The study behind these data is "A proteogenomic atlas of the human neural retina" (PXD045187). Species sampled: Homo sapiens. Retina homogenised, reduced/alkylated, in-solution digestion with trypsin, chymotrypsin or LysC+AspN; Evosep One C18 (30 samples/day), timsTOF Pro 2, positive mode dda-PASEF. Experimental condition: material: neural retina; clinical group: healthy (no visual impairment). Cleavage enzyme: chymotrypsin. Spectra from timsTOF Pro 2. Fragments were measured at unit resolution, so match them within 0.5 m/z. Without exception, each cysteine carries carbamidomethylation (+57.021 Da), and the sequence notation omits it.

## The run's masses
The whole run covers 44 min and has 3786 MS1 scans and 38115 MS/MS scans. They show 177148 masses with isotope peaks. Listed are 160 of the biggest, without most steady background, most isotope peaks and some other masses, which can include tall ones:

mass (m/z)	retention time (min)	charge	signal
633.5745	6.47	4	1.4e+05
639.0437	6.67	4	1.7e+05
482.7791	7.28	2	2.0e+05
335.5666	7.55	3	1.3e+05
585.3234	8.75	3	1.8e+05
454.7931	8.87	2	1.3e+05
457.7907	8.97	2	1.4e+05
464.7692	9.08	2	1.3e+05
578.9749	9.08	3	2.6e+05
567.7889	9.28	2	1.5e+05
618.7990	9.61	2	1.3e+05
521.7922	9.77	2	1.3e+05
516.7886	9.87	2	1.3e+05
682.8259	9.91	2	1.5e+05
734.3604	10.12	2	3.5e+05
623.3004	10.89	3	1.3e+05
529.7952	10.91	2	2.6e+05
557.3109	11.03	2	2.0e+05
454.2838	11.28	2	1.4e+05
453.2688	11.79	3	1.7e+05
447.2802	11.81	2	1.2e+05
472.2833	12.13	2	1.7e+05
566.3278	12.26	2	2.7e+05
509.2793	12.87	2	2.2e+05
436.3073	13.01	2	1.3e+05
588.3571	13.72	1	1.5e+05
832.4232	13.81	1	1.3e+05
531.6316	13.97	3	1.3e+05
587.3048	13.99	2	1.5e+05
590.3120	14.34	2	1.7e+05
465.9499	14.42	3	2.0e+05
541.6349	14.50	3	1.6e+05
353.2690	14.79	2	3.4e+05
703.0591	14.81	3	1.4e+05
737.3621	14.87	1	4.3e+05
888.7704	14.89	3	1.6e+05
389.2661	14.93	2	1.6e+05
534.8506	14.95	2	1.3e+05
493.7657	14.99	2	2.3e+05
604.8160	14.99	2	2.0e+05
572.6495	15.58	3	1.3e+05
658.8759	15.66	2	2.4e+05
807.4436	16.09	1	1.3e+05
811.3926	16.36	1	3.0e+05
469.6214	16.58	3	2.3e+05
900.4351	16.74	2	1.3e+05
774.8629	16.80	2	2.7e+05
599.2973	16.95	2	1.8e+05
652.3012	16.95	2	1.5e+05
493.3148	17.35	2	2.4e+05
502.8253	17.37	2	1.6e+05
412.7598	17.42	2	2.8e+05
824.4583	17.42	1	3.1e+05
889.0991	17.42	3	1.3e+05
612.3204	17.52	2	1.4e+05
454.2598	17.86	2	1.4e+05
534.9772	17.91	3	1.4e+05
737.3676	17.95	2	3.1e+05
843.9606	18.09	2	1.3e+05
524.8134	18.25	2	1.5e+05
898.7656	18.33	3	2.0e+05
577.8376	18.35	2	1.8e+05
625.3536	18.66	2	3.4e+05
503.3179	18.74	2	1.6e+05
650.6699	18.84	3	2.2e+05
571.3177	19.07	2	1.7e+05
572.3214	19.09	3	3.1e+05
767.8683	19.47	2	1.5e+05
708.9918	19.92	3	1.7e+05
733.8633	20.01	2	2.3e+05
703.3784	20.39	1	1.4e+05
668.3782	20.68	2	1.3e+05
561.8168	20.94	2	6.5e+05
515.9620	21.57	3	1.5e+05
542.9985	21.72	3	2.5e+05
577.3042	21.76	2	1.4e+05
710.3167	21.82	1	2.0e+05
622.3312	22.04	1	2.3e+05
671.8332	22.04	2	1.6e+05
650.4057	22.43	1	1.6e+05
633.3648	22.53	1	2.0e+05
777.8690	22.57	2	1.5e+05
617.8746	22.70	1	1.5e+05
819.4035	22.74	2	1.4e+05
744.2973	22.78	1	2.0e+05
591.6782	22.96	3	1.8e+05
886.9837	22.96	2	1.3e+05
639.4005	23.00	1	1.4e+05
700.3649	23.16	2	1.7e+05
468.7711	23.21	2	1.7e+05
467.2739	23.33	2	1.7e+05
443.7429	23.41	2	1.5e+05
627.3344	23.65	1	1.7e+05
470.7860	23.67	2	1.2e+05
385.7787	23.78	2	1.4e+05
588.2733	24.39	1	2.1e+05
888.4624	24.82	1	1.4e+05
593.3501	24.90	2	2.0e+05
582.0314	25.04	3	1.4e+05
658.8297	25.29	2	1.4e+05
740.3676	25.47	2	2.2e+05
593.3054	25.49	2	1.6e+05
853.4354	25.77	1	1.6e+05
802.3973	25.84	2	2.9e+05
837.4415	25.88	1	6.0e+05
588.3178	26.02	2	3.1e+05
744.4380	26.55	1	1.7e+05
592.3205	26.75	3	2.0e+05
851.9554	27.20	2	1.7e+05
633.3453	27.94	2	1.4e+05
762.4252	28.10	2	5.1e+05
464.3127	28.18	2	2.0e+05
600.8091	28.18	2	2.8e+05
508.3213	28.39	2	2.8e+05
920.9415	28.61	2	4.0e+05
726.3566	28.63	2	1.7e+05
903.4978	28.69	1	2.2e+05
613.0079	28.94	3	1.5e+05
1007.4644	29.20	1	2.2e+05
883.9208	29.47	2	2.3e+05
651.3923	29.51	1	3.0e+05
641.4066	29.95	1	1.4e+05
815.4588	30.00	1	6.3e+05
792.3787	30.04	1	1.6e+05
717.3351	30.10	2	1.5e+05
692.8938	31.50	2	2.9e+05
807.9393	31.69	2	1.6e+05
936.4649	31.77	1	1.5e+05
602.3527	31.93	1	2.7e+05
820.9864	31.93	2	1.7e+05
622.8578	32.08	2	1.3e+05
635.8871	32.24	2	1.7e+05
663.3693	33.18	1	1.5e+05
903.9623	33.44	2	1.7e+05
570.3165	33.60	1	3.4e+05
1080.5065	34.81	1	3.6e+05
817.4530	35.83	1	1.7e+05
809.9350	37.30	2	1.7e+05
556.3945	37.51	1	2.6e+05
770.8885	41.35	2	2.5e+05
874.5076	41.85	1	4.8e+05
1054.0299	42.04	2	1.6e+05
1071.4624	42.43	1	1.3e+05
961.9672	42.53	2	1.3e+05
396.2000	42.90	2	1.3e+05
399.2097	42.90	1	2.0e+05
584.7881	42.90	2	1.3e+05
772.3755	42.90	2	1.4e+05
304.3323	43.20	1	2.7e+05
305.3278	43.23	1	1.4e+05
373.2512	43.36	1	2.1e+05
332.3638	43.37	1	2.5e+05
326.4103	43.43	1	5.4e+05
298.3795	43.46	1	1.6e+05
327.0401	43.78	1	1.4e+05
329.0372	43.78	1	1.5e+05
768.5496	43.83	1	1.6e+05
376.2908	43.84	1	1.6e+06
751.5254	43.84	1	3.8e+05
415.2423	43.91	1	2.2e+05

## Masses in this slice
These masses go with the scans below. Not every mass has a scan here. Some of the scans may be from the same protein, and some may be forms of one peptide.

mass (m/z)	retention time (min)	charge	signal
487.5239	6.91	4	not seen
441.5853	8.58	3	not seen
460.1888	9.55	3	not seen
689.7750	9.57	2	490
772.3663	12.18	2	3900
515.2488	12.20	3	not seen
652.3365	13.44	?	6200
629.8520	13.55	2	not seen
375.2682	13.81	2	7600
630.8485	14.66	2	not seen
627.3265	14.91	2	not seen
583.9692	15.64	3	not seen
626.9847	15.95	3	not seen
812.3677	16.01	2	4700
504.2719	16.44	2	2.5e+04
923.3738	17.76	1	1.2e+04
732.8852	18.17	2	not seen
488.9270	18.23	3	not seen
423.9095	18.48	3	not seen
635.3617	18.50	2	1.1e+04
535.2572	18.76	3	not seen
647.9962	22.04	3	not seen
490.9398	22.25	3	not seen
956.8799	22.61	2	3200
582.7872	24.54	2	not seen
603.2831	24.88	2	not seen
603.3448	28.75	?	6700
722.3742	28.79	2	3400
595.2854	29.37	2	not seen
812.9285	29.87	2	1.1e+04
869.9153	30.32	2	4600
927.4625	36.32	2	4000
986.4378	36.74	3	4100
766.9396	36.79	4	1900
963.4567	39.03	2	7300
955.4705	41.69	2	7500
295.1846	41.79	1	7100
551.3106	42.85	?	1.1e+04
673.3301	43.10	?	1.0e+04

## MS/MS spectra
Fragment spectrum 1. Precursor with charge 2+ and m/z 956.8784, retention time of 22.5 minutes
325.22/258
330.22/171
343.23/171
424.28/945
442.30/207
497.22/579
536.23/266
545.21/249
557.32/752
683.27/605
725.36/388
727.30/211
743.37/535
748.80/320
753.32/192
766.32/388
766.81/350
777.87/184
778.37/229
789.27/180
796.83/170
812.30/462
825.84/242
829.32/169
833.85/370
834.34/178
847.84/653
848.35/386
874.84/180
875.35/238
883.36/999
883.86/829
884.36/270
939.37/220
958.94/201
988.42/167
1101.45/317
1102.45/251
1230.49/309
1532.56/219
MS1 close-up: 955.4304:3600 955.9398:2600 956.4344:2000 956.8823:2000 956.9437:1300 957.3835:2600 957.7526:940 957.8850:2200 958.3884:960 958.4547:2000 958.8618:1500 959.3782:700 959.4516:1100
Possible peptides:
1. AALSVDGEDENEGEDYAE [0.90]
Fragment matches:
* 424.28 = b5-H2O
* 557.32 = b6
* 683.27 = y6
* 497.22 = y4
* 743.37 = b8
* 812.30 = y7
* 725.36 = b8-H2O
* 1101.45 = b11
* 1230.49 = b12
* 325.22 = b4-H2O
* 1102.45 = b11 M+1
* 442.30 = b5
* 343.23 = b4

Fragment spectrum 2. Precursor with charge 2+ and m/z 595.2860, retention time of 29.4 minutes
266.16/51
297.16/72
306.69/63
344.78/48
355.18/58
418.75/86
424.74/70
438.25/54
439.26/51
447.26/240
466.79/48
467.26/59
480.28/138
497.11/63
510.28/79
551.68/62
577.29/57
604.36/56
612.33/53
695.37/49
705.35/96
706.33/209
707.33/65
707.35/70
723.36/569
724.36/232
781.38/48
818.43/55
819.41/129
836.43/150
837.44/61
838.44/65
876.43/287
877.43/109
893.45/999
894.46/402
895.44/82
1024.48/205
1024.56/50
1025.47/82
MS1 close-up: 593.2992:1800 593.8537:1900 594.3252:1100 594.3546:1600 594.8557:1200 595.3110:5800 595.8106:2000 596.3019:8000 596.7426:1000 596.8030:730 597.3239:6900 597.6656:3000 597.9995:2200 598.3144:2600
Possible peptides:
1. QHITDQIGMF [0.99]
Fragment matches:
* 893.45 = b8
* 723.36 = b6
* 894.46 = b8 M+1
* 876.43 = b8-NH3
* 447.26 = b8^2
* 724.36 = b6 M+1
* 706.33 = b6-NH3
* 1024.48 = b9
* 836.43 = b7
* 480.28 = b4
* 819.41 = b7-NH3
* 877.43 = b8-NH3 M+1
* 705.35 = b6-H2O
* 418.75 = b7^2
* 297.16 = y2
* 707.33 = b6-NH3 M+1
* 837.44 = b7 M+1
* 467.26 = y4
* 818.43 = b7-H2O
* 266.16 = b2
* 695.37 = a6

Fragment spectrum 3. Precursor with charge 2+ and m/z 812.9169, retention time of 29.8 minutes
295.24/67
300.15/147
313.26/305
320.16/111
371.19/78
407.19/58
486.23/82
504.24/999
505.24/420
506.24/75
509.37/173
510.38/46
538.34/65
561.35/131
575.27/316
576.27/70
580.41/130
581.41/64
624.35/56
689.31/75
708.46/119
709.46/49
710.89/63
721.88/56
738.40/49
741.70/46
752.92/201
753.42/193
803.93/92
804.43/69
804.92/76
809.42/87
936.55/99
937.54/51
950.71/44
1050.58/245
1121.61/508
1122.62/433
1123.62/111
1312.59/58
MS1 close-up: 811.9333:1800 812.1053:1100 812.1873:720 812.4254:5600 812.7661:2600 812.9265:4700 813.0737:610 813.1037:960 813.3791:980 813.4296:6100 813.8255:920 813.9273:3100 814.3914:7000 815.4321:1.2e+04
Possible peptides:
1. KAIPVAQDLNAPSDW [0.99]
Fragment matches:
* 504.24 = y4
* 1121.61 = b11
* 1122.62 = b11 M+1
* 505.24 = y4 M+1
* 575.27 = y5
* 313.26 = b3
* 1050.58 = b10
* 509.37 = b5
* 561.35 = b11^2
* 580.41 = b6
* 708.46 = b7
* 320.16 = y2
* 936.55 = b9
* 803.93 = parent-H2O^2
* 486.23 = y4-H2O
* 689.31 = y6
* 576.27 = y5 M+1
* 295.24 = b3-H2O
* 581.41 = b6 M+1
* 710.89 = b14^2
* 1312.59 = y12
* 407.19 = y3
* 937.54 = b9 M+1
* 709.46 = b7 M+1
* 510.38 = b5 M+1

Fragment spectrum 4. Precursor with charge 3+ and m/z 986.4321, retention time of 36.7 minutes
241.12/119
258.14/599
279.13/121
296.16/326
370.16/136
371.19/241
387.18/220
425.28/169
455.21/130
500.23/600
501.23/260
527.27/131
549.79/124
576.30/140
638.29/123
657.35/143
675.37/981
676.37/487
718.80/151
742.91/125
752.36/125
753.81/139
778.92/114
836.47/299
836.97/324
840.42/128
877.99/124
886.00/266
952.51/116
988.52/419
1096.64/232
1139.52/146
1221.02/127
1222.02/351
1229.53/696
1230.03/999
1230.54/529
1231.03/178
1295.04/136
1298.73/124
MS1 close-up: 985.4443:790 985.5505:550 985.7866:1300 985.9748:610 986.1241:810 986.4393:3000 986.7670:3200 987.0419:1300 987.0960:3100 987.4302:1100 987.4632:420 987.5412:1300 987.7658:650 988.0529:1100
Possible peptides:
1. [Acetyl]-AEQEPTAEQLAQIAAENEEDEHSVNY [0.60]
Fragment matches:
* 1230.03 = y22^2
* 500.23 = b4
* 296.16 = y2
* 501.23 = b4 M+1
* 371.19 = b3
* 1096.64 = b20-H2O^2
* 1139.52 = b10
* 753.81 = y13^2
* 752.36 = b7-NH3
* 279.13 = y2-NH3

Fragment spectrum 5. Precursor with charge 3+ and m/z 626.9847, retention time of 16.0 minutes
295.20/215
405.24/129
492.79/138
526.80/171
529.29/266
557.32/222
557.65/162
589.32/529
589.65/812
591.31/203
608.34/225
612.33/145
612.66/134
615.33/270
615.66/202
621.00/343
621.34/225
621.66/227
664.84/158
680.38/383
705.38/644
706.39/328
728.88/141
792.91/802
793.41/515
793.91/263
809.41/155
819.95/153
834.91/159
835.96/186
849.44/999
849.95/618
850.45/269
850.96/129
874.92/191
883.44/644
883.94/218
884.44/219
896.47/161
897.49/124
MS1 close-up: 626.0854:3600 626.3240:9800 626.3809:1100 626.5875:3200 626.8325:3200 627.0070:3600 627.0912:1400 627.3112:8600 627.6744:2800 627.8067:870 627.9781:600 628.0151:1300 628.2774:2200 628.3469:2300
Possible peptides:
1. IPVKQADSGSSEEKQLY [0.99]
Fragment matches:
* 849.44 = b16^2
* 589.65 = y16^3
* 792.91 = b15^2
* 883.44 = y16^2
* 680.38 = y5
* 621.00 = parent-H2O^3
* 295.20 = y2
* 591.31 = b12-H2O^2
* 526.80 = b11-H2O^2
* 896.47 = y7 or b9
* 834.91 = y15^2
* 664.84 = b13^2
* 809.41 = y6
* 728.88 = b14^2
* 405.24 = y3-H2O or y6^2

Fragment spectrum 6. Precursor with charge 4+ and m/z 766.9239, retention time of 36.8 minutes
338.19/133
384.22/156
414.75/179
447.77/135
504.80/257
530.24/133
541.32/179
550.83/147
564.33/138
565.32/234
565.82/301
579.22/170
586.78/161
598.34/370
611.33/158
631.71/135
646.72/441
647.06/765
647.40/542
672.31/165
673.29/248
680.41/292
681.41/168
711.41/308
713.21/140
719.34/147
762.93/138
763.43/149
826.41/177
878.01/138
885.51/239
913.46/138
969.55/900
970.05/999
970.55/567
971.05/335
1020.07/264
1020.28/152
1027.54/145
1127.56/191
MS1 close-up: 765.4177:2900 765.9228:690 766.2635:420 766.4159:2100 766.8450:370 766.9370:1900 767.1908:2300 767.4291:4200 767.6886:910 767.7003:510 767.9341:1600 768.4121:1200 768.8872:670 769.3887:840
Possible peptides:
1. RCIPALDSLTPANEDQKIGIEIIKRTL [0.90]
Fragment matches:
* 970.05 = y17^2
* 647.06 = y17^3
* 598.34 = b5
* 711.41 = b6
* 1020.07 = y18^2
* 885.51 = y15^2 or a8
* 1127.56 = b10
* 826.41 = b7
* 564.33 = b10^2
* 913.46 = b8

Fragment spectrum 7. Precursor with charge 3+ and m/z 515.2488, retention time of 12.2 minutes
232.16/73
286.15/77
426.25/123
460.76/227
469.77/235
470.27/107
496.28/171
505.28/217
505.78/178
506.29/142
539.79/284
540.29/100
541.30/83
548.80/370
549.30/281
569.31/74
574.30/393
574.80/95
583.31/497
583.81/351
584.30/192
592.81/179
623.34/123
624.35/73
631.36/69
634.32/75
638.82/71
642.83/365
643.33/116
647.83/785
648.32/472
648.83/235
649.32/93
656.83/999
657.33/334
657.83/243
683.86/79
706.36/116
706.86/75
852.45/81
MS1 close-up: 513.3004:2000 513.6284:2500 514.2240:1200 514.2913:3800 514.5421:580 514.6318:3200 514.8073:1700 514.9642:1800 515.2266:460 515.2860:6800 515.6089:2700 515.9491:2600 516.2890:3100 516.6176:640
Possible peptides:
1. RISHELDSASSEVN [0.99]
Fragment matches:
* 656.83 = b12^2
* 647.83 = b12-H2O^2
* 583.31 = b11-H2O^2
* 548.80 = b10^2
* 539.79 = b10-H2O^2
* 469.77 = b8^2
* 460.76 = b8-H2O^2
* 505.28 = b9^2
* 496.28 = b9-H2O^2
* 426.25 = b7^2
* 623.34 = b5
* 706.36 = b13^2
* 232.16 = y2

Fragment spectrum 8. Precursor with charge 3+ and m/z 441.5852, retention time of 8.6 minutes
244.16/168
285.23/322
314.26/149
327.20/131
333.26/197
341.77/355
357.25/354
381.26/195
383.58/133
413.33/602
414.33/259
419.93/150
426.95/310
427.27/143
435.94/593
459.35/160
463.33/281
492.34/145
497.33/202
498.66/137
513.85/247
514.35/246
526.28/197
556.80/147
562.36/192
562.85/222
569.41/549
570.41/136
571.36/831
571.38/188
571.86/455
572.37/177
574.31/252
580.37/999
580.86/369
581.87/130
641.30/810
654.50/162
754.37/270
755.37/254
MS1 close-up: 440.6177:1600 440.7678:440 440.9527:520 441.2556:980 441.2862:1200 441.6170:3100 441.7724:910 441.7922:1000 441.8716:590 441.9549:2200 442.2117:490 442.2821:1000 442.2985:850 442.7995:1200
Possible peptides:
1. RKGVKIDKTDY [0.99]
Fragment matches:
* 571.36 = b10^2
* 641.30 = y5
* 435.94 = parent-H2O^3
* 569.41 = b5
* 341.77 = b6^2
* 285.23 = b2 or b5^2
* 463.33 = b8^2
* 754.37 = y6
* 513.85 = b9^2
* 526.28 = y4
* 562.36 = b10-H2O^2
* 314.26 = a3
* 570.41 = b5 M+1

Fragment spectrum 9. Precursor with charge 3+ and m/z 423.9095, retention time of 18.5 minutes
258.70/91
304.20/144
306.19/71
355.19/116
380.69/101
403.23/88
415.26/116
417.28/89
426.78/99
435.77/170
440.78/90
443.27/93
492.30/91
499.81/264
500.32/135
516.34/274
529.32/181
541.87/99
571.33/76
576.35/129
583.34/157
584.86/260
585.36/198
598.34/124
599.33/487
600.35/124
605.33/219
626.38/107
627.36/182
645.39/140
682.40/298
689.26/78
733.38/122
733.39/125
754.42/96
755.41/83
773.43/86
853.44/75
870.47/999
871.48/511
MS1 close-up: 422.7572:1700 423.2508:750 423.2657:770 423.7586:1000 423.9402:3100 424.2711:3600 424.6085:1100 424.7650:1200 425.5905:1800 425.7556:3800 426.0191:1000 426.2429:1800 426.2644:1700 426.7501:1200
Possible peptides:
1. TGLKPEQVERL [0.99]
Fragment matches:
* 870.47 = y7
* 871.48 = y7 M+1
* 516.34 = y4
* 499.81 = y8^2
* 584.86 = y10^2
* 435.77 = y7^2
* 626.38 = b6
* 754.42 = b7
* 258.70 = y4^2
* 417.28 = y3
* 773.43 = y6
* 853.44 = b8

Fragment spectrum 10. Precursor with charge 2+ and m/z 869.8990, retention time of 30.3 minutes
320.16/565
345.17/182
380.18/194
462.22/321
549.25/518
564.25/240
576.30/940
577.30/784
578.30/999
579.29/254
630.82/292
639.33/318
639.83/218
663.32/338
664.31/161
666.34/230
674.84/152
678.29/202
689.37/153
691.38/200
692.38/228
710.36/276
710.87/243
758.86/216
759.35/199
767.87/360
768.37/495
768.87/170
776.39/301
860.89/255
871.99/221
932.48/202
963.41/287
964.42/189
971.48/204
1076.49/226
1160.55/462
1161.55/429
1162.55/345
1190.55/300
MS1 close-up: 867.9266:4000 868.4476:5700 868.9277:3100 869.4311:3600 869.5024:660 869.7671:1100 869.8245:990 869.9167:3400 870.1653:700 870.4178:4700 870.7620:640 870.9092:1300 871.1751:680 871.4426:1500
Possible peptides:
1. AAYEEVIREESAADW [0.99]
Fragment matches:
* 320.16 = y2
* 549.25 = y5
* 767.87 = b14^2
* 663.32 = b6
* 462.22 = y4
* 639.33 = b11^2
* 776.39 = b7
* 1190.55 = b10
* 963.41 = y8
* 710.36 = b13^2
* 860.89 = parent-H2O^2
* 564.25 = b5
* 1076.49 = y9
* 678.29 = y6
* 932.48 = b8
* 964.42 = y8 M+1
* 664.31 = b6 M+1
* 674.84 = b12^2

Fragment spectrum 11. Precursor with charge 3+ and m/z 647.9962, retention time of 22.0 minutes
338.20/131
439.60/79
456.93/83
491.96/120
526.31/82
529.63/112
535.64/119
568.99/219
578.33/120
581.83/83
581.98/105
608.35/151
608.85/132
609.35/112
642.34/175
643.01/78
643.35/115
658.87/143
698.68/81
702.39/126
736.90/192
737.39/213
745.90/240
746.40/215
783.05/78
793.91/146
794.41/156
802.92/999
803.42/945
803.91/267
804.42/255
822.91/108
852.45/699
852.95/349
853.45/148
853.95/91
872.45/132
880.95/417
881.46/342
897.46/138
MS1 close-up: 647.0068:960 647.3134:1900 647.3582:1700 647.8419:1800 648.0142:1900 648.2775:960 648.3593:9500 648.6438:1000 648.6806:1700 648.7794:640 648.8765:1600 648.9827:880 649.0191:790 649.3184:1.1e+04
Possible peptides:
1. MTKDGRISVAGVTSSNVGY [0.90]
Fragment matches:
* 802.92 = b16^2
* 852.45 = b17^2
* 880.95 = b18^2
* 745.90 = b15^2
* 642.34 = parent-H2O^3
* 608.35 = b12^2 or y6-H2O
* 658.87 = b13^2
* 338.20 = y3
* 702.39 = b14^2
* 439.60 = b13^3

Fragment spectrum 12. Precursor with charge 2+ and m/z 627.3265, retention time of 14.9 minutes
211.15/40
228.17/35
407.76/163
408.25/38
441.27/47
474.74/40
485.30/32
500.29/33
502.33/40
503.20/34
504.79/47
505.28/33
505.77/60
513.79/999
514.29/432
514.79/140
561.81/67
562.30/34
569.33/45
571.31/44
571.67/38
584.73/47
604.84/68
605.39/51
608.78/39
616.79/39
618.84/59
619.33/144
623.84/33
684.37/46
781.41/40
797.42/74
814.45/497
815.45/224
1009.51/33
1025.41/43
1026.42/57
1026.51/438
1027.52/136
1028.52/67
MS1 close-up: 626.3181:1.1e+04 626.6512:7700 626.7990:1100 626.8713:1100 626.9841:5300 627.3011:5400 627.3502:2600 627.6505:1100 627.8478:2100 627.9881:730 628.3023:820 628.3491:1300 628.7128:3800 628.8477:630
Possible peptides:
1. LNPDPSQKQNL [0.99]
Fragment matches:
* 513.79 = y9^2
* 814.45 = y7
* 1026.51 = y9
* 815.45 = y7 M+1
* 407.76 = y7^2
* 1027.52 = y9 M+1
* 797.42 = y7-NH3
* 211.15 = b2-NH3
* 502.33 = y4
* 1009.51 = y9-NH3
* 485.30 = y4-NH3

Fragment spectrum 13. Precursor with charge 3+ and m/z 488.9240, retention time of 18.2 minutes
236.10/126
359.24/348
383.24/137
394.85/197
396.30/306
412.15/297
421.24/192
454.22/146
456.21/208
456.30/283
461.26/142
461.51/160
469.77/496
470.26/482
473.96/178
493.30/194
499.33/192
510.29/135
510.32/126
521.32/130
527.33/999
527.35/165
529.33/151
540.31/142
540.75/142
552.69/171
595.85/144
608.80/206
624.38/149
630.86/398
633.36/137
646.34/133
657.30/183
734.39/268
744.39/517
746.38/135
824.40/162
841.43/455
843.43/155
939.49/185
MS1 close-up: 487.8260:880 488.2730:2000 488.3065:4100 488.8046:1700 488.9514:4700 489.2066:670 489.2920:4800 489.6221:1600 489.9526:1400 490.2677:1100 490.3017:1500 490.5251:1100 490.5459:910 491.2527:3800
Possible peptides:
1. KVMPAPPPKENAW [0.99]
Fragment matches:
* 527.33 = b5
* 744.39 = y6
* 469.77 = y8^2
* 841.43 = y7
* 630.86 = b12^2
* 359.24 = b3
* 456.30 = b4
* 421.24 = y7^2 or b12^3
* 499.33 = a5
* 473.96 = b9^2
* 824.40 = y7-NH3
* 529.33 = b10-H2O^2
* 624.38 = b6
* 510.29 = b5-NH3

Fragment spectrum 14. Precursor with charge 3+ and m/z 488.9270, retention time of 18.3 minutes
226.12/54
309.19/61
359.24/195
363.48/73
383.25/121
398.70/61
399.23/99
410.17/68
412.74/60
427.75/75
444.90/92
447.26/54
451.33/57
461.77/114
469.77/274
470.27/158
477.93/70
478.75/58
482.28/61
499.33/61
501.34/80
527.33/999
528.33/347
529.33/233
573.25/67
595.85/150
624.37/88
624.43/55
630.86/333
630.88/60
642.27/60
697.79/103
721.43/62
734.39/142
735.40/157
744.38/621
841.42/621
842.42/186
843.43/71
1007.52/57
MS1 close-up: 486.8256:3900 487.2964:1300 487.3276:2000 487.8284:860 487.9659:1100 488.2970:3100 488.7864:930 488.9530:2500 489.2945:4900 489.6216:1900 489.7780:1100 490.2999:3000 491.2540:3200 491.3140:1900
Same precursor as scan 13 and at about the same time. Shared peaks include that scan's b3, b5, b6, b12^2, y6, y7 and y8^2.
Possible peptides:
1. KVMPAPPPKENAW [0.99]
Fragment matches:
* 527.33 = b5
* 744.38 = y6
* 841.42 = y7
* 528.33 = b5 M+1
* 630.86 = b12^2
* 469.77 = y8^2
* 359.24 = b3
* 842.42 = y7 M+1
* 624.37 = b6
* 721.43 = b7
* 499.33 = a5

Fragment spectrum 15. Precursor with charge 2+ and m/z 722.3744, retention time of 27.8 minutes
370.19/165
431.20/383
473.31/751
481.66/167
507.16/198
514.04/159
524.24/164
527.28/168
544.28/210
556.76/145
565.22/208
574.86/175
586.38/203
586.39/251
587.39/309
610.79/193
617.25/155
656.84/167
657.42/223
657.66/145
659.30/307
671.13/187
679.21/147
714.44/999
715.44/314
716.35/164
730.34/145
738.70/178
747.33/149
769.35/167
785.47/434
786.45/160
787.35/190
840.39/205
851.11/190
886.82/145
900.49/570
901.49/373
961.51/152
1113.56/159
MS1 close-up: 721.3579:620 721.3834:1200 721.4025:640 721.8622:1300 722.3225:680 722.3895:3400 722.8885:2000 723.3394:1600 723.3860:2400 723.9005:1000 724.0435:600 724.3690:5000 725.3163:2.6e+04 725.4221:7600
Possible peptides:
1. SVEDIDAGAIGQRL [0.99]
Fragment matches:
* 714.44 = y7
* 473.31 = y4
* 900.49 = y9
* 785.47 = y8
* 431.20 = b4
* 901.49 = y9 M+1
* 715.44 = y7 M+1
* 659.30 = b6
* 586.39 = y5
* 657.42 = y6
* 544.28 = b5
* 840.39 = b9-H2O
* 787.35 = b8
* 656.84 = b13^2
* 769.35 = b8-H2O
* 786.45 = y8 M+1
* 730.34 = b7

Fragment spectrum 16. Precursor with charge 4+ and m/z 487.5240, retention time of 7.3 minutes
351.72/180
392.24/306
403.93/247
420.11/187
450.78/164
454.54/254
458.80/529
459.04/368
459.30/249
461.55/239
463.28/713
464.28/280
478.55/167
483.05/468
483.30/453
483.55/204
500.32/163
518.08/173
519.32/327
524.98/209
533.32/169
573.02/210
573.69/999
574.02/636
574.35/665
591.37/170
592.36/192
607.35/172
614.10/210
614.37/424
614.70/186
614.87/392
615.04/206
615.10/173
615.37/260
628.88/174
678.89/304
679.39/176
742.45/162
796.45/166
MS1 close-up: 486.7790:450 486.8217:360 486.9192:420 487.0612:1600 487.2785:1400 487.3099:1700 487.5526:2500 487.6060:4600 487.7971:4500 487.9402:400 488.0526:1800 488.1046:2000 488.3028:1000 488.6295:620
Possible peptides:
1. KEEERKKALDERLRF [0.70]
Fragment matches:
* 574.35 = y9^2
* 483.05 = parent-H2O^4
* 614.37 = b10^2
* 678.89 = b11^2
* 591.37 = y4
* 500.32 = b8^2

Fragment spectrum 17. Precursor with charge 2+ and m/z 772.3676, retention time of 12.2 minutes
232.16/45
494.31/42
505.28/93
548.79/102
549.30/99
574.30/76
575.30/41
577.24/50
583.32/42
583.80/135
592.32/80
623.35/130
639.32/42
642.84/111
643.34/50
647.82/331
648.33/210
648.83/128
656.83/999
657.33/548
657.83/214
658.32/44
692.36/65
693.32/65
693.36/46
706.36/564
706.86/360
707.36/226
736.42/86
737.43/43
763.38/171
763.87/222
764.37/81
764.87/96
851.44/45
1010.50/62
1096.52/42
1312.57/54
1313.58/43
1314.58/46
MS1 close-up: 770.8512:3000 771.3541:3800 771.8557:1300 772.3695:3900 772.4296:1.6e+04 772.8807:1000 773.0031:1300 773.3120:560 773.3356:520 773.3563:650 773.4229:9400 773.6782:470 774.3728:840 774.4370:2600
Same neutral mass as scan 7, at another charge and at about the same time. Recurring here: that scan's b5, b9^2, b10^2, b12^2, b13^2 and y2.
Possible peptides:
1. RISHELDSASSEVN [0.99]
Fragment matches:
* 656.83 = b12^2
* 706.36 = b13^2
* 647.82 = b12-H2O^2
* 763.38 = parent-H2O^2
* 623.35 = b5
* 548.79 = b10^2
* 505.28 = b9^2
* 736.42 = b6
* 592.32 = b11^2
* 1312.57 = b12
* 232.16 = y2
* 851.44 = b7
* 737.43 = b6 M+1
* 1313.58 = b12 M+1
* 1096.52 = b10
* 494.31 = b4

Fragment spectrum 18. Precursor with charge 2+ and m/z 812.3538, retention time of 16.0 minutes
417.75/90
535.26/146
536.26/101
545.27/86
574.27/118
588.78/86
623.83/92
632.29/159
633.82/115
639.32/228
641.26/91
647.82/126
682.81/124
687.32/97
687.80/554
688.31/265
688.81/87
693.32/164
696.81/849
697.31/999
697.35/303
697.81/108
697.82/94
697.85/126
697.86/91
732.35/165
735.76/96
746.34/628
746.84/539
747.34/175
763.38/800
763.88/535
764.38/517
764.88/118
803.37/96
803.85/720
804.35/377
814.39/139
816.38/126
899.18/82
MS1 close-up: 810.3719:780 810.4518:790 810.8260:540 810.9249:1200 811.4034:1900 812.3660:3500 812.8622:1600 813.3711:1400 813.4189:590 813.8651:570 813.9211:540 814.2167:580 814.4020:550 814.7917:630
Compared with scan 17, the neutral mass is about 79.97 Da heavier. Shifted by that mass, divided by the ion's charge: scan 17's b4 to 574.27, b6 to 816.38, b13^2 to 746.34.
Possible peptides:
1. RIS[Phospho]HELDSASSEVN [0.95]
Fragment matches:
* 763.38 = parent-H3PO4^2
* 746.34 = b13^2
* 697.35 = b13-H3PO4^2
* 693.32 = y7
* 535.26 = y5
* 816.38 = b6
* 574.27 = b4
* 803.37 = parent-H2O^2

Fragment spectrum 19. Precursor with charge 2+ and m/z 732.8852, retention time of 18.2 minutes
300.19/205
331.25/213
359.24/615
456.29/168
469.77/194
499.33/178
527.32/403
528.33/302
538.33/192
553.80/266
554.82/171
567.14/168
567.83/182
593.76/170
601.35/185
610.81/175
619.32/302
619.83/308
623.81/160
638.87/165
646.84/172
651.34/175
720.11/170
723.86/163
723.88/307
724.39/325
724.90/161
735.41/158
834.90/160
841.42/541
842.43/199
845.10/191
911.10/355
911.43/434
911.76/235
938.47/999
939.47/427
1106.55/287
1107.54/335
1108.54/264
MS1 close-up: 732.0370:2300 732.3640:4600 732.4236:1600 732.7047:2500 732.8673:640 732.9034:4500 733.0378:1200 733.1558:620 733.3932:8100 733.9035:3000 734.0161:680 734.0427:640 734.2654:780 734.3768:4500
The same neutral mass as scan 14, in a different charge state and at about the same time. The peaks in common include scan 14's b3, b5, y7 and y8^2.
Possible peptides:
1. KVMPAPPPKENAW [0.99]
Fragment matches:
* 938.47 = y8
* 359.24 = b3
* 841.42 = y7
* 939.47 = y8 M+1
* 527.32 = b5
* 723.88 = parent-H2O^2
* 619.32 = y11^2
* 1106.55 = y10
* 553.80 = y10^2
* 331.25 = a3
* 842.43 = y7 M+1
* 469.77 = y8^2
* 538.33 = b10^2
* 499.33 = a5
* 456.29 = b4

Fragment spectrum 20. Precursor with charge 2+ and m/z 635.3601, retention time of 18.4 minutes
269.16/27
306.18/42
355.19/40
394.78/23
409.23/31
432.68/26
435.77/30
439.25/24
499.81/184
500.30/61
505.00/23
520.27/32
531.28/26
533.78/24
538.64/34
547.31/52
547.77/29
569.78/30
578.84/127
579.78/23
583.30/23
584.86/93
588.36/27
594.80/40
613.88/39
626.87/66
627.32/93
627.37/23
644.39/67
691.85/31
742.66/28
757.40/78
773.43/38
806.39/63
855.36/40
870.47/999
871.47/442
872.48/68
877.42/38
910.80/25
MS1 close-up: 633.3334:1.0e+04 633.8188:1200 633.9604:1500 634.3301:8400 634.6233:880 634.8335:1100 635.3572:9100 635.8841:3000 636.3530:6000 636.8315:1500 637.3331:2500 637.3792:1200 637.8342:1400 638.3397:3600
The same neutral mass as scan 9, in a different charge state and at about the same time. Shared peaks include that scan's y6, y7, y8^2 and y10^2.
Possible peptides:
1. TGLKPEQVERL [0.99]
Fragment matches:
* 870.47 = y7
* 871.47 = y7 M+1
* 499.81 = y8^2
* 584.86 = y10^2
* 644.39 = y5
* 773.43 = y6
* 627.37 = y5-NH3

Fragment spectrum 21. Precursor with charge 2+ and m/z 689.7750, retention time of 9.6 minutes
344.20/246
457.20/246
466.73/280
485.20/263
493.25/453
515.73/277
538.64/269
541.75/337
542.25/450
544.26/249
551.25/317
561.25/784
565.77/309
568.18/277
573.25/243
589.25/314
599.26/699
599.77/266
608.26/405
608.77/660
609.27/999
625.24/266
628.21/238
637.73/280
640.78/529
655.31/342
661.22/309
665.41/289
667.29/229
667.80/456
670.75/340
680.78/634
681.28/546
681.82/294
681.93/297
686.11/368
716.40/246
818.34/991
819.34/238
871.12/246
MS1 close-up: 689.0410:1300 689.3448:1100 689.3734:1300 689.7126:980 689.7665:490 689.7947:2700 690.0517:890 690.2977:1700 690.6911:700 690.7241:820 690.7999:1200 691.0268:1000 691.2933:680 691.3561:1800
Possible peptides:
1. SSRDDYSRDDY [0.99]
Fragment matches:
* 818.34 = y6
* 561.25 = b5
* 680.78 = parent-H2O^2
* 655.31 = y5
* 568.18 = y4
* 544.26 = b5-NH3
* 819.34 = y6 M+1

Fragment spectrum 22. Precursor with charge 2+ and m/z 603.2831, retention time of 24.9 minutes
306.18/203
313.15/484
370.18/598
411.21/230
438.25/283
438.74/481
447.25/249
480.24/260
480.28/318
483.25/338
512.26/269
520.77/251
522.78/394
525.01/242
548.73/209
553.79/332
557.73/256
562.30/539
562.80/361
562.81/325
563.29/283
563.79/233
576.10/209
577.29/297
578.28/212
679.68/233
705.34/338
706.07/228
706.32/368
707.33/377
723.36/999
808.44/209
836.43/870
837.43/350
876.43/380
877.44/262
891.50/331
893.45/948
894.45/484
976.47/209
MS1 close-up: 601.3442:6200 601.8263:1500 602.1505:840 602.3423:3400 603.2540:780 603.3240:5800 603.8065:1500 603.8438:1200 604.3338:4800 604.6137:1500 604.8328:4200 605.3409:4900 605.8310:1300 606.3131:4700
Relative to scan 2, the neutral mass is about 15.99 Da heavier. Shared peaks include scan 2's b4, b6, b7, b8 and b8^2. Shifted by that mass: that scan's y2 to 313.15, y4 to 483.25.
Possible peptides:
1. QHITDQIGM[Oxidation]F [0.99]
Fragment matches:
* 723.36 = b6
* 893.45 = b8
* 836.43 = b7
* 370.18 = y3
* 313.15 = y2
* 894.45 = b8 M+1
* 837.43 = b7 M+1
* 483.25 = y4
* 705.34 = b6-H2O
* 480.28 = b4
* 577.29 = b5-H2O
* 520.77 = b9^2
* 447.25 = b8^2
* 808.44 = a7

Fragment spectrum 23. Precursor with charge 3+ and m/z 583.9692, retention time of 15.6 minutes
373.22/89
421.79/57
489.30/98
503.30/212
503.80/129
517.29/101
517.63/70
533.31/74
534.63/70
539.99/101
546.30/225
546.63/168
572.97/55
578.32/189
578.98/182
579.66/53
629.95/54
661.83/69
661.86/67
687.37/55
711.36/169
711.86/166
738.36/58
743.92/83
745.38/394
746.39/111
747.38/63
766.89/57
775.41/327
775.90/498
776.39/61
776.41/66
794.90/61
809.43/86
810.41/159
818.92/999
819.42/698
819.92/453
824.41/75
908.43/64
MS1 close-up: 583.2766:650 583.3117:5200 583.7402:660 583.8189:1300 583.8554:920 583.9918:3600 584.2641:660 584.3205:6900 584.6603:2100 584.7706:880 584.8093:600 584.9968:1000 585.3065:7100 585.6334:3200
Possible peptides: no peptide assigned

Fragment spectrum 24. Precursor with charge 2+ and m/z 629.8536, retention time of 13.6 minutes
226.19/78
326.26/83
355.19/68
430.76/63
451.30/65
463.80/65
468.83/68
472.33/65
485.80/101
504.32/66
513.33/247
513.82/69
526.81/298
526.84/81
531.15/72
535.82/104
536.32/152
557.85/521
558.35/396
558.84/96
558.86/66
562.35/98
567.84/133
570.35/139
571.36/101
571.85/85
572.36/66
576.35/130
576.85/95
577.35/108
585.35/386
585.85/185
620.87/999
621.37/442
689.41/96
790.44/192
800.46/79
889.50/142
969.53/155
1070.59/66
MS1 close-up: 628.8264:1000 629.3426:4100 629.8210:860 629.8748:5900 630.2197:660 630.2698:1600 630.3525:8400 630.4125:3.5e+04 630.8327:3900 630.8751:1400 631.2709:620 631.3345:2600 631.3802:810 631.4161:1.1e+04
Possible peptides:
1. GSPKVTKDGVTVA [0.99]
Fragment matches:
* 620.87 = parent-H2O^2
* 557.85 = y11^2
* 585.35 = b12^2
* 790.44 = y8
* 969.53 = b10
* 889.50 = y9
* 570.35 = b6
* 535.82 = b11^2
* 689.41 = y7
* 1070.59 = b11
* 451.30 = b5-H2O

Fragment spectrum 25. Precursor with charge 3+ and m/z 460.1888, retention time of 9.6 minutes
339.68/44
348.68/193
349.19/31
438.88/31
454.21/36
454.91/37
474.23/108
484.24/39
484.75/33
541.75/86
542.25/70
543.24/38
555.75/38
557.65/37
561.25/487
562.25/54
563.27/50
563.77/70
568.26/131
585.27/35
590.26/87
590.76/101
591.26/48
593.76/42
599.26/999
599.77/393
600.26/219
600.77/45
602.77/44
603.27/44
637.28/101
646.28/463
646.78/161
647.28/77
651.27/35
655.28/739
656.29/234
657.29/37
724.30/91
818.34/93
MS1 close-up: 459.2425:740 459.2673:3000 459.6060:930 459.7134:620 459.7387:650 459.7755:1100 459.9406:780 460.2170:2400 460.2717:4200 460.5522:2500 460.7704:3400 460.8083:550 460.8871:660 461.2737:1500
Same neutral mass as scan 21, in a different charge state and at about the same time. Shared peaks include scan 21's b5, y4, y5 and y6.
Possible peptides:
1. SSRDDYSRDDY [0.99]
Fragment matches:
* 599.26 = b10^2
* 655.28 = y5
* 561.25 = b5
* 646.28 = y10^2
* 656.29 = y5 M+1
* 568.26 = y4
* 637.28 = y5-H2O or y10-H2O^2
* 818.34 = y6
* 724.30 = b6
* 590.26 = b10-H2O^2
* 541.75 = b9^2
* 562.25 = b5 M+1
* 602.77 = y9^2
* 484.24 = b8^2

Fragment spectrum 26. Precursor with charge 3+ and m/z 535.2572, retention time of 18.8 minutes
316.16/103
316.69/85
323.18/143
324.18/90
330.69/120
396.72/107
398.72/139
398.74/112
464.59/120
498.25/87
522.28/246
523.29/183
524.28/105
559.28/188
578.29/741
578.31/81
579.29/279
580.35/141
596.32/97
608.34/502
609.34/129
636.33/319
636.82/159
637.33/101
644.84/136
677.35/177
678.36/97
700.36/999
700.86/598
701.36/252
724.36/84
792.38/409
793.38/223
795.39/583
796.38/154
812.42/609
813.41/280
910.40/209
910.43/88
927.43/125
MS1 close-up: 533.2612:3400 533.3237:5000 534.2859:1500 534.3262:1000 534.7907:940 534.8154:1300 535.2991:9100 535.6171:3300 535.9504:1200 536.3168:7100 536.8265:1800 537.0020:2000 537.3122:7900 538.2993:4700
Possible peptides:
1. AHNPTGVDPRPEQW [0.99]
Fragment matches:
* 700.36 = b13^2
* 578.29 = b6
* 812.42 = y6
* 795.39 = y6-NH3
* 792.38 = b8
* 636.33 = b12^2
* 813.41 = y6 M+1
* 793.38 = b8 M+1
* 910.40 = y7-NH3
* 559.28 = y4
* 677.35 = b7
* 796.38 = y6-NH3 M+1
* 323.18 = b3
* 927.43 = y7
* 396.72 = b8^2
* 316.16 = y2-NH3
* 678.36 = b7 M+1

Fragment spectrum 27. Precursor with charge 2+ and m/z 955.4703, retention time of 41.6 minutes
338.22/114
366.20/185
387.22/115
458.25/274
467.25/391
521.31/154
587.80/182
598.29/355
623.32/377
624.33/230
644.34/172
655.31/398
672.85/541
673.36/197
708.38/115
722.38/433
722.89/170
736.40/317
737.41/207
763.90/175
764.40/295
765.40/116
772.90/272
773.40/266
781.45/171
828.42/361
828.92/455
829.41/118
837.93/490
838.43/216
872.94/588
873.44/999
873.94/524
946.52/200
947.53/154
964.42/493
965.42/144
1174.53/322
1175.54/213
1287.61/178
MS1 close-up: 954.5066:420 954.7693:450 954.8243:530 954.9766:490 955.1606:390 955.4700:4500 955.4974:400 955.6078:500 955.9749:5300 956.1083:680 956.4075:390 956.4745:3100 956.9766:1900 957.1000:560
Possible peptides:
1. THVEMGPPDPILGVTEAF [0.99]
Fragment matches:
* 872.94 = b17^2
* 672.85 = b13^2
* 964.42 = b9
* 722.38 = b14^2
* 655.31 = b6
* 467.25 = y4 or b4
* 623.32 = y6
* 598.29 = b5
* 1174.53 = b11
* 736.40 = y7
* 772.90 = b15^2
* 1175.54 = b11 M+1
* 366.20 = y3
* 587.80 = b11^2
* 1287.61 = b12
* 644.34 = b12^2
* 965.42 = b9 M+1
* 338.22 = b3

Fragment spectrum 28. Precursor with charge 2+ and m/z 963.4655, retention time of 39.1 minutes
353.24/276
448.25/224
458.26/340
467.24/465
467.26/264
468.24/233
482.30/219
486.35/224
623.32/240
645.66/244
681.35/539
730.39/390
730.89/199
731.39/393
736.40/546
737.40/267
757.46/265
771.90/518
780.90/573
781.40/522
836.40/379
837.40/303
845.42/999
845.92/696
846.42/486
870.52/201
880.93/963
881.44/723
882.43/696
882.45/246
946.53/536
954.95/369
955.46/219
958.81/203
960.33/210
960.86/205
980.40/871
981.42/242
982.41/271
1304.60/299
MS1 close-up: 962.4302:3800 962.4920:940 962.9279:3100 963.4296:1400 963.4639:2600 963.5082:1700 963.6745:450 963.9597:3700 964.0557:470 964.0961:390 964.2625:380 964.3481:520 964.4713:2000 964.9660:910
Relative to scan 27, the neutral mass is about 15.99 Da heavier. Recurring here: scan 27's y6 and y7. Moved by the same mass, divided by the ion's charge: scan 27's b9 to 980.40, b14^2 to 730.39, b15^2 to 780.90, b17^2 to 880.93.
Possible peptides:
1. THVEM[Oxidation]GPPDPILGVTEAF [0.85]
Fragment matches:
* 845.42 = b16^2
* 880.93 = b17^2
* 980.40 = b9
* 780.90 = b15^2
* 736.40 = y7
* 946.53 = y9
* 467.24 = y4 or b4
* 730.39 = b14^2
* 954.95 = parent-H2O^2
* 737.40 = y7 M+1
* 981.42 = b9 M+1
* 623.32 = y6

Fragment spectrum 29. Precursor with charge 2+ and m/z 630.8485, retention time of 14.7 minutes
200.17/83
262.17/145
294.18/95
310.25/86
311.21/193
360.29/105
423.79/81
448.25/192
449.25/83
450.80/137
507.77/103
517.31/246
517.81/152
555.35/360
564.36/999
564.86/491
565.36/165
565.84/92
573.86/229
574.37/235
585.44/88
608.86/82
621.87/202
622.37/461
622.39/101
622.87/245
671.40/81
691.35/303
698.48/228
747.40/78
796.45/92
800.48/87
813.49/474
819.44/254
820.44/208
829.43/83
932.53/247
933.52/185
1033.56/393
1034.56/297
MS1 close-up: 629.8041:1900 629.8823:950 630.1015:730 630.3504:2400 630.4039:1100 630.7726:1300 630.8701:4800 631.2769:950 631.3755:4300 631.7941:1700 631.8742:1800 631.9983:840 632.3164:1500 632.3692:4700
Possible peptides:
1. NLTIKKDWKD [0.99]
Fragment matches:
* 564.36 = b9^2
* 813.49 = b7
* 1033.56 = y8
* 691.35 = y5
* 1034.56 = y8 M+1
* 819.44 = y6
* 932.53 = y7
* 517.31 = y8^2
* 573.86 = y9^2
* 698.48 = b6
* 621.87 = parent-H2O^2
* 311.21 = b3-H2O
* 448.25 = y3
* 933.52 = y7 M+1
* 262.17 = y2
* 796.45 = b7-NH3
* 200.17 = a2

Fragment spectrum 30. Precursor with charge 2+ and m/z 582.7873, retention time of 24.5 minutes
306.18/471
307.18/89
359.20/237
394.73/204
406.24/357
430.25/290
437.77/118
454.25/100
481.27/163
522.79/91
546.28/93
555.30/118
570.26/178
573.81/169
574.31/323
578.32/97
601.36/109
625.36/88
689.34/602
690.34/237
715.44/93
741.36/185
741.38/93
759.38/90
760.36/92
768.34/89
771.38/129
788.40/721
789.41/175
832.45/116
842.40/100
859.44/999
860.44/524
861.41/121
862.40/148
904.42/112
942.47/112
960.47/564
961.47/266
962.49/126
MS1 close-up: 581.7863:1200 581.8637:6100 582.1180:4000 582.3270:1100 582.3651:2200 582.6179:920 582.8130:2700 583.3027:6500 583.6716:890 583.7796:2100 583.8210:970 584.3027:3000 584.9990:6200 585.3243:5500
Possible peptides:
1. NKYPDAVATW [0.95]
Fragment matches:
* 859.44 = b8
* 788.40 = b7
* 689.34 = b6
* 960.47 = b9
* 860.44 = b8 M+1
* 306.18 = y2
* 406.24 = b3
* 961.47 = b9 M+1
* 359.20 = y3-H2O
* 690.34 = b6 M+1
* 741.36 = y7-H2O
* 789.41 = b7 M+1
* 573.81 = parent-H2O^2
* 771.38 = b7-NH3
* 904.42 = y8-H2O
* 942.47 = b9-H2O
* 601.36 = b5-NH3
* 842.40 = b8-NH3
* 760.36 = a7
* 759.38 = y7

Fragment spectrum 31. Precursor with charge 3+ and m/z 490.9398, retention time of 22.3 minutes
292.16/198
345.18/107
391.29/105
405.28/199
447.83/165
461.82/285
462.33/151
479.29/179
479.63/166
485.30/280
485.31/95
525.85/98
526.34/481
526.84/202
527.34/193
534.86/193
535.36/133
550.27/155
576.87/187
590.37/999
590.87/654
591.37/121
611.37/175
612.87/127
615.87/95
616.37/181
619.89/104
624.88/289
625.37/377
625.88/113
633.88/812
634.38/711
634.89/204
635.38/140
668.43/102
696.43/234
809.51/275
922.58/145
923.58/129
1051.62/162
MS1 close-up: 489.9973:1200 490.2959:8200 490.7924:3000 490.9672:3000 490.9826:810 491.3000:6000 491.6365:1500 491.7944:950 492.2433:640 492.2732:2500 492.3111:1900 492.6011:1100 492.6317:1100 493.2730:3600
Possible peptides:
1. GPKGRTVIIEQSW [0.99]
Fragment matches:
* 590.37 = b11^2
* 633.88 = b12^2
* 526.34 = b10^2
* 624.88 = b12-H2O^2
* 461.82 = b9^2
* 485.30 = parent-H2O^3
* 809.51 = b8
* 696.43 = b7
* 405.28 = b8^2
* 292.16 = y2
* 1051.62 = b10
* 922.58 = b9

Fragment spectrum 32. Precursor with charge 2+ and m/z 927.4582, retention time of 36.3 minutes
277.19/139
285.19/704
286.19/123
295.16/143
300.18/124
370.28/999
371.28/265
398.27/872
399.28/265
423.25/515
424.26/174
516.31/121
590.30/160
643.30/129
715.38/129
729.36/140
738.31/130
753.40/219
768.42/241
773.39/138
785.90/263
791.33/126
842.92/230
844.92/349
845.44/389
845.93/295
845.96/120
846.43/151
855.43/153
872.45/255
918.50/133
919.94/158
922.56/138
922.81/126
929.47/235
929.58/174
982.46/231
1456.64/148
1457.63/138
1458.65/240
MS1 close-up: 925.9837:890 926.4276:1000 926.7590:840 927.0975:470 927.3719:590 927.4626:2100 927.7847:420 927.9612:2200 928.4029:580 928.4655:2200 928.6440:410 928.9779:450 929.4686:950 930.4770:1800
Possible peptides:
1. LGNLPYDVTEESIKEF [0.90]
Fragment matches:
* 370.28 = a4
* 398.27 = b4
* 285.19 = b3
* 423.25 = y3
* 844.92 = b15^2
* 399.28 = b4 M+1
* 872.45 = b8
* 982.46 = y8
* 424.26 = y3 M+1
* 855.43 = b8-NH3
* 1456.64 = y12
* 295.16 = y2
* 277.19 = y2-H2O
* 773.39 = b7
* 1457.63 = y12 M+1
* 918.50 = parent-H2O^2

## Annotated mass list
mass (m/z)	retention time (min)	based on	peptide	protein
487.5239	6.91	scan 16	KEEERKKALDERLRF (uncertain)	DBN1, if the peptide is right
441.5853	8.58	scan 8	RKGVKIDKTDY	ARHGDIA
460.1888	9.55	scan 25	SSRDDYSRDDY	EIF4B
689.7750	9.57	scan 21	SSRDDYSRDDY	EIF4B
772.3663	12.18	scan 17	RISHELDSASSEVN	SPP1
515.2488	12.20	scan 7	RISHELDSASSEVN	SPP1
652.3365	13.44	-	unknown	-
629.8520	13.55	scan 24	GSPKVTKDGVTVA	HSPD1
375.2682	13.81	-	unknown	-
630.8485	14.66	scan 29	NLTIKKDWKD	ARHGDIA
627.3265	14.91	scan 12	LNPDPSQKQNL	SPP1
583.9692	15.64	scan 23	unknown	-
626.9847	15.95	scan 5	IPVKQADSGSSEEKQLY	SPP1
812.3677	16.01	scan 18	RIS[Phospho]HELDSASSEVN	SPP1
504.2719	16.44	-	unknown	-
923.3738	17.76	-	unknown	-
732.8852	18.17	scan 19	KVMPAPPPKENAW	EIF4B
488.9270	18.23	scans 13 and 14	KVMPAPPPKENAW	EIF4B
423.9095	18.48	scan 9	TGLKPEQVERL	GOT2
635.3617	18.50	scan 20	TGLKPEQVERL	GOT2
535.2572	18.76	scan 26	AHNPTGVDPRPEQW	GOT2
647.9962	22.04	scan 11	MTKDGRISVAGVTSSNVGY	GOT2
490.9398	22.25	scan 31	GPKGRTVIIEQSW	HSPD1
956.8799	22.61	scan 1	AALSVDGEDENEGEDYAE	EIF4B
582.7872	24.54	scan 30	NKYPDAVATW	SPP1
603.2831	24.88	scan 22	QHITDQIGM[Oxidation]F	GOT2
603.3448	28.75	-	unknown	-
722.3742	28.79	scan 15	SVEDIDAGAIGQRL	DBN1
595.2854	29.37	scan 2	QHITDQIGMF	GOT2
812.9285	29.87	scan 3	KAIPVAQDLNAPSDW	SPP1
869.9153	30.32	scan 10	AAYEEVIREESAADW	DBN1
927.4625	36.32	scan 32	LGNLPYDVTEESIKEF	EIF4B
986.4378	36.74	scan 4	[Acetyl]-AEQEPTAEQLAQIAAENEEDEHSVNY (uncertain)	ARHGDIA, if the peptide is right
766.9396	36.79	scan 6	RCIPALDSLTPANEDQKIGIEIIKRTL	HSPD1
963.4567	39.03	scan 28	THVEM[Oxidation]GPPDPILGVTEAF	GOT2
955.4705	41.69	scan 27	THVEMGPPDPILGVTEAF	GOT2
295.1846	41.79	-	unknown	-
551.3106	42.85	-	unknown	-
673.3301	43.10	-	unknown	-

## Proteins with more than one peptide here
- Scans 1, 13, 14, 19, 21, 25 and 32: 4 peptides of Eukaryotic translation initiation factor 4B (EIF4B, P23588). These scans cover residues 100-115, 311-321, 472-484 and 594-611 of its 611 residues.
- Scans 2, 9, 11, 20, 22, 26, 27 and 28: 5 peptides of Aspartate aminotransferase, mitochondrial (GOT2, P00505). These scans cover residues 34-51, 213-226, 372-381, 384-394 and 402-420 of its 430 residues.
- Scans 3, 5, 7, 12, 17, 18 and 30: 5 peptides of Osteopontin (SPP1, P10451). These scans cover residues 17-54, 203-217 and 301-314 of its 314 residues.
- Scans 6, 24 and 31: 3 peptides of 60 kDa heat shock protein, mitochondrial (HSPD1, P10809). These scans cover residues 56-81 and 446-472 of its 573 residues.
- Scans 8 and 29: 2 peptides of Rho GDP-dissociation inhibitor 1 (ARHGDIA, P52565). These scans cover residues 134-144 and 195-204 of its 204 residues. Scan 4 may belong here too.
- Scans 10 and 15: 2 peptides of Drebrin (DBN1, Q16643). These scans cover residues 15-29 and 120-133 of its 649 residues. Scan 16 may belong here too.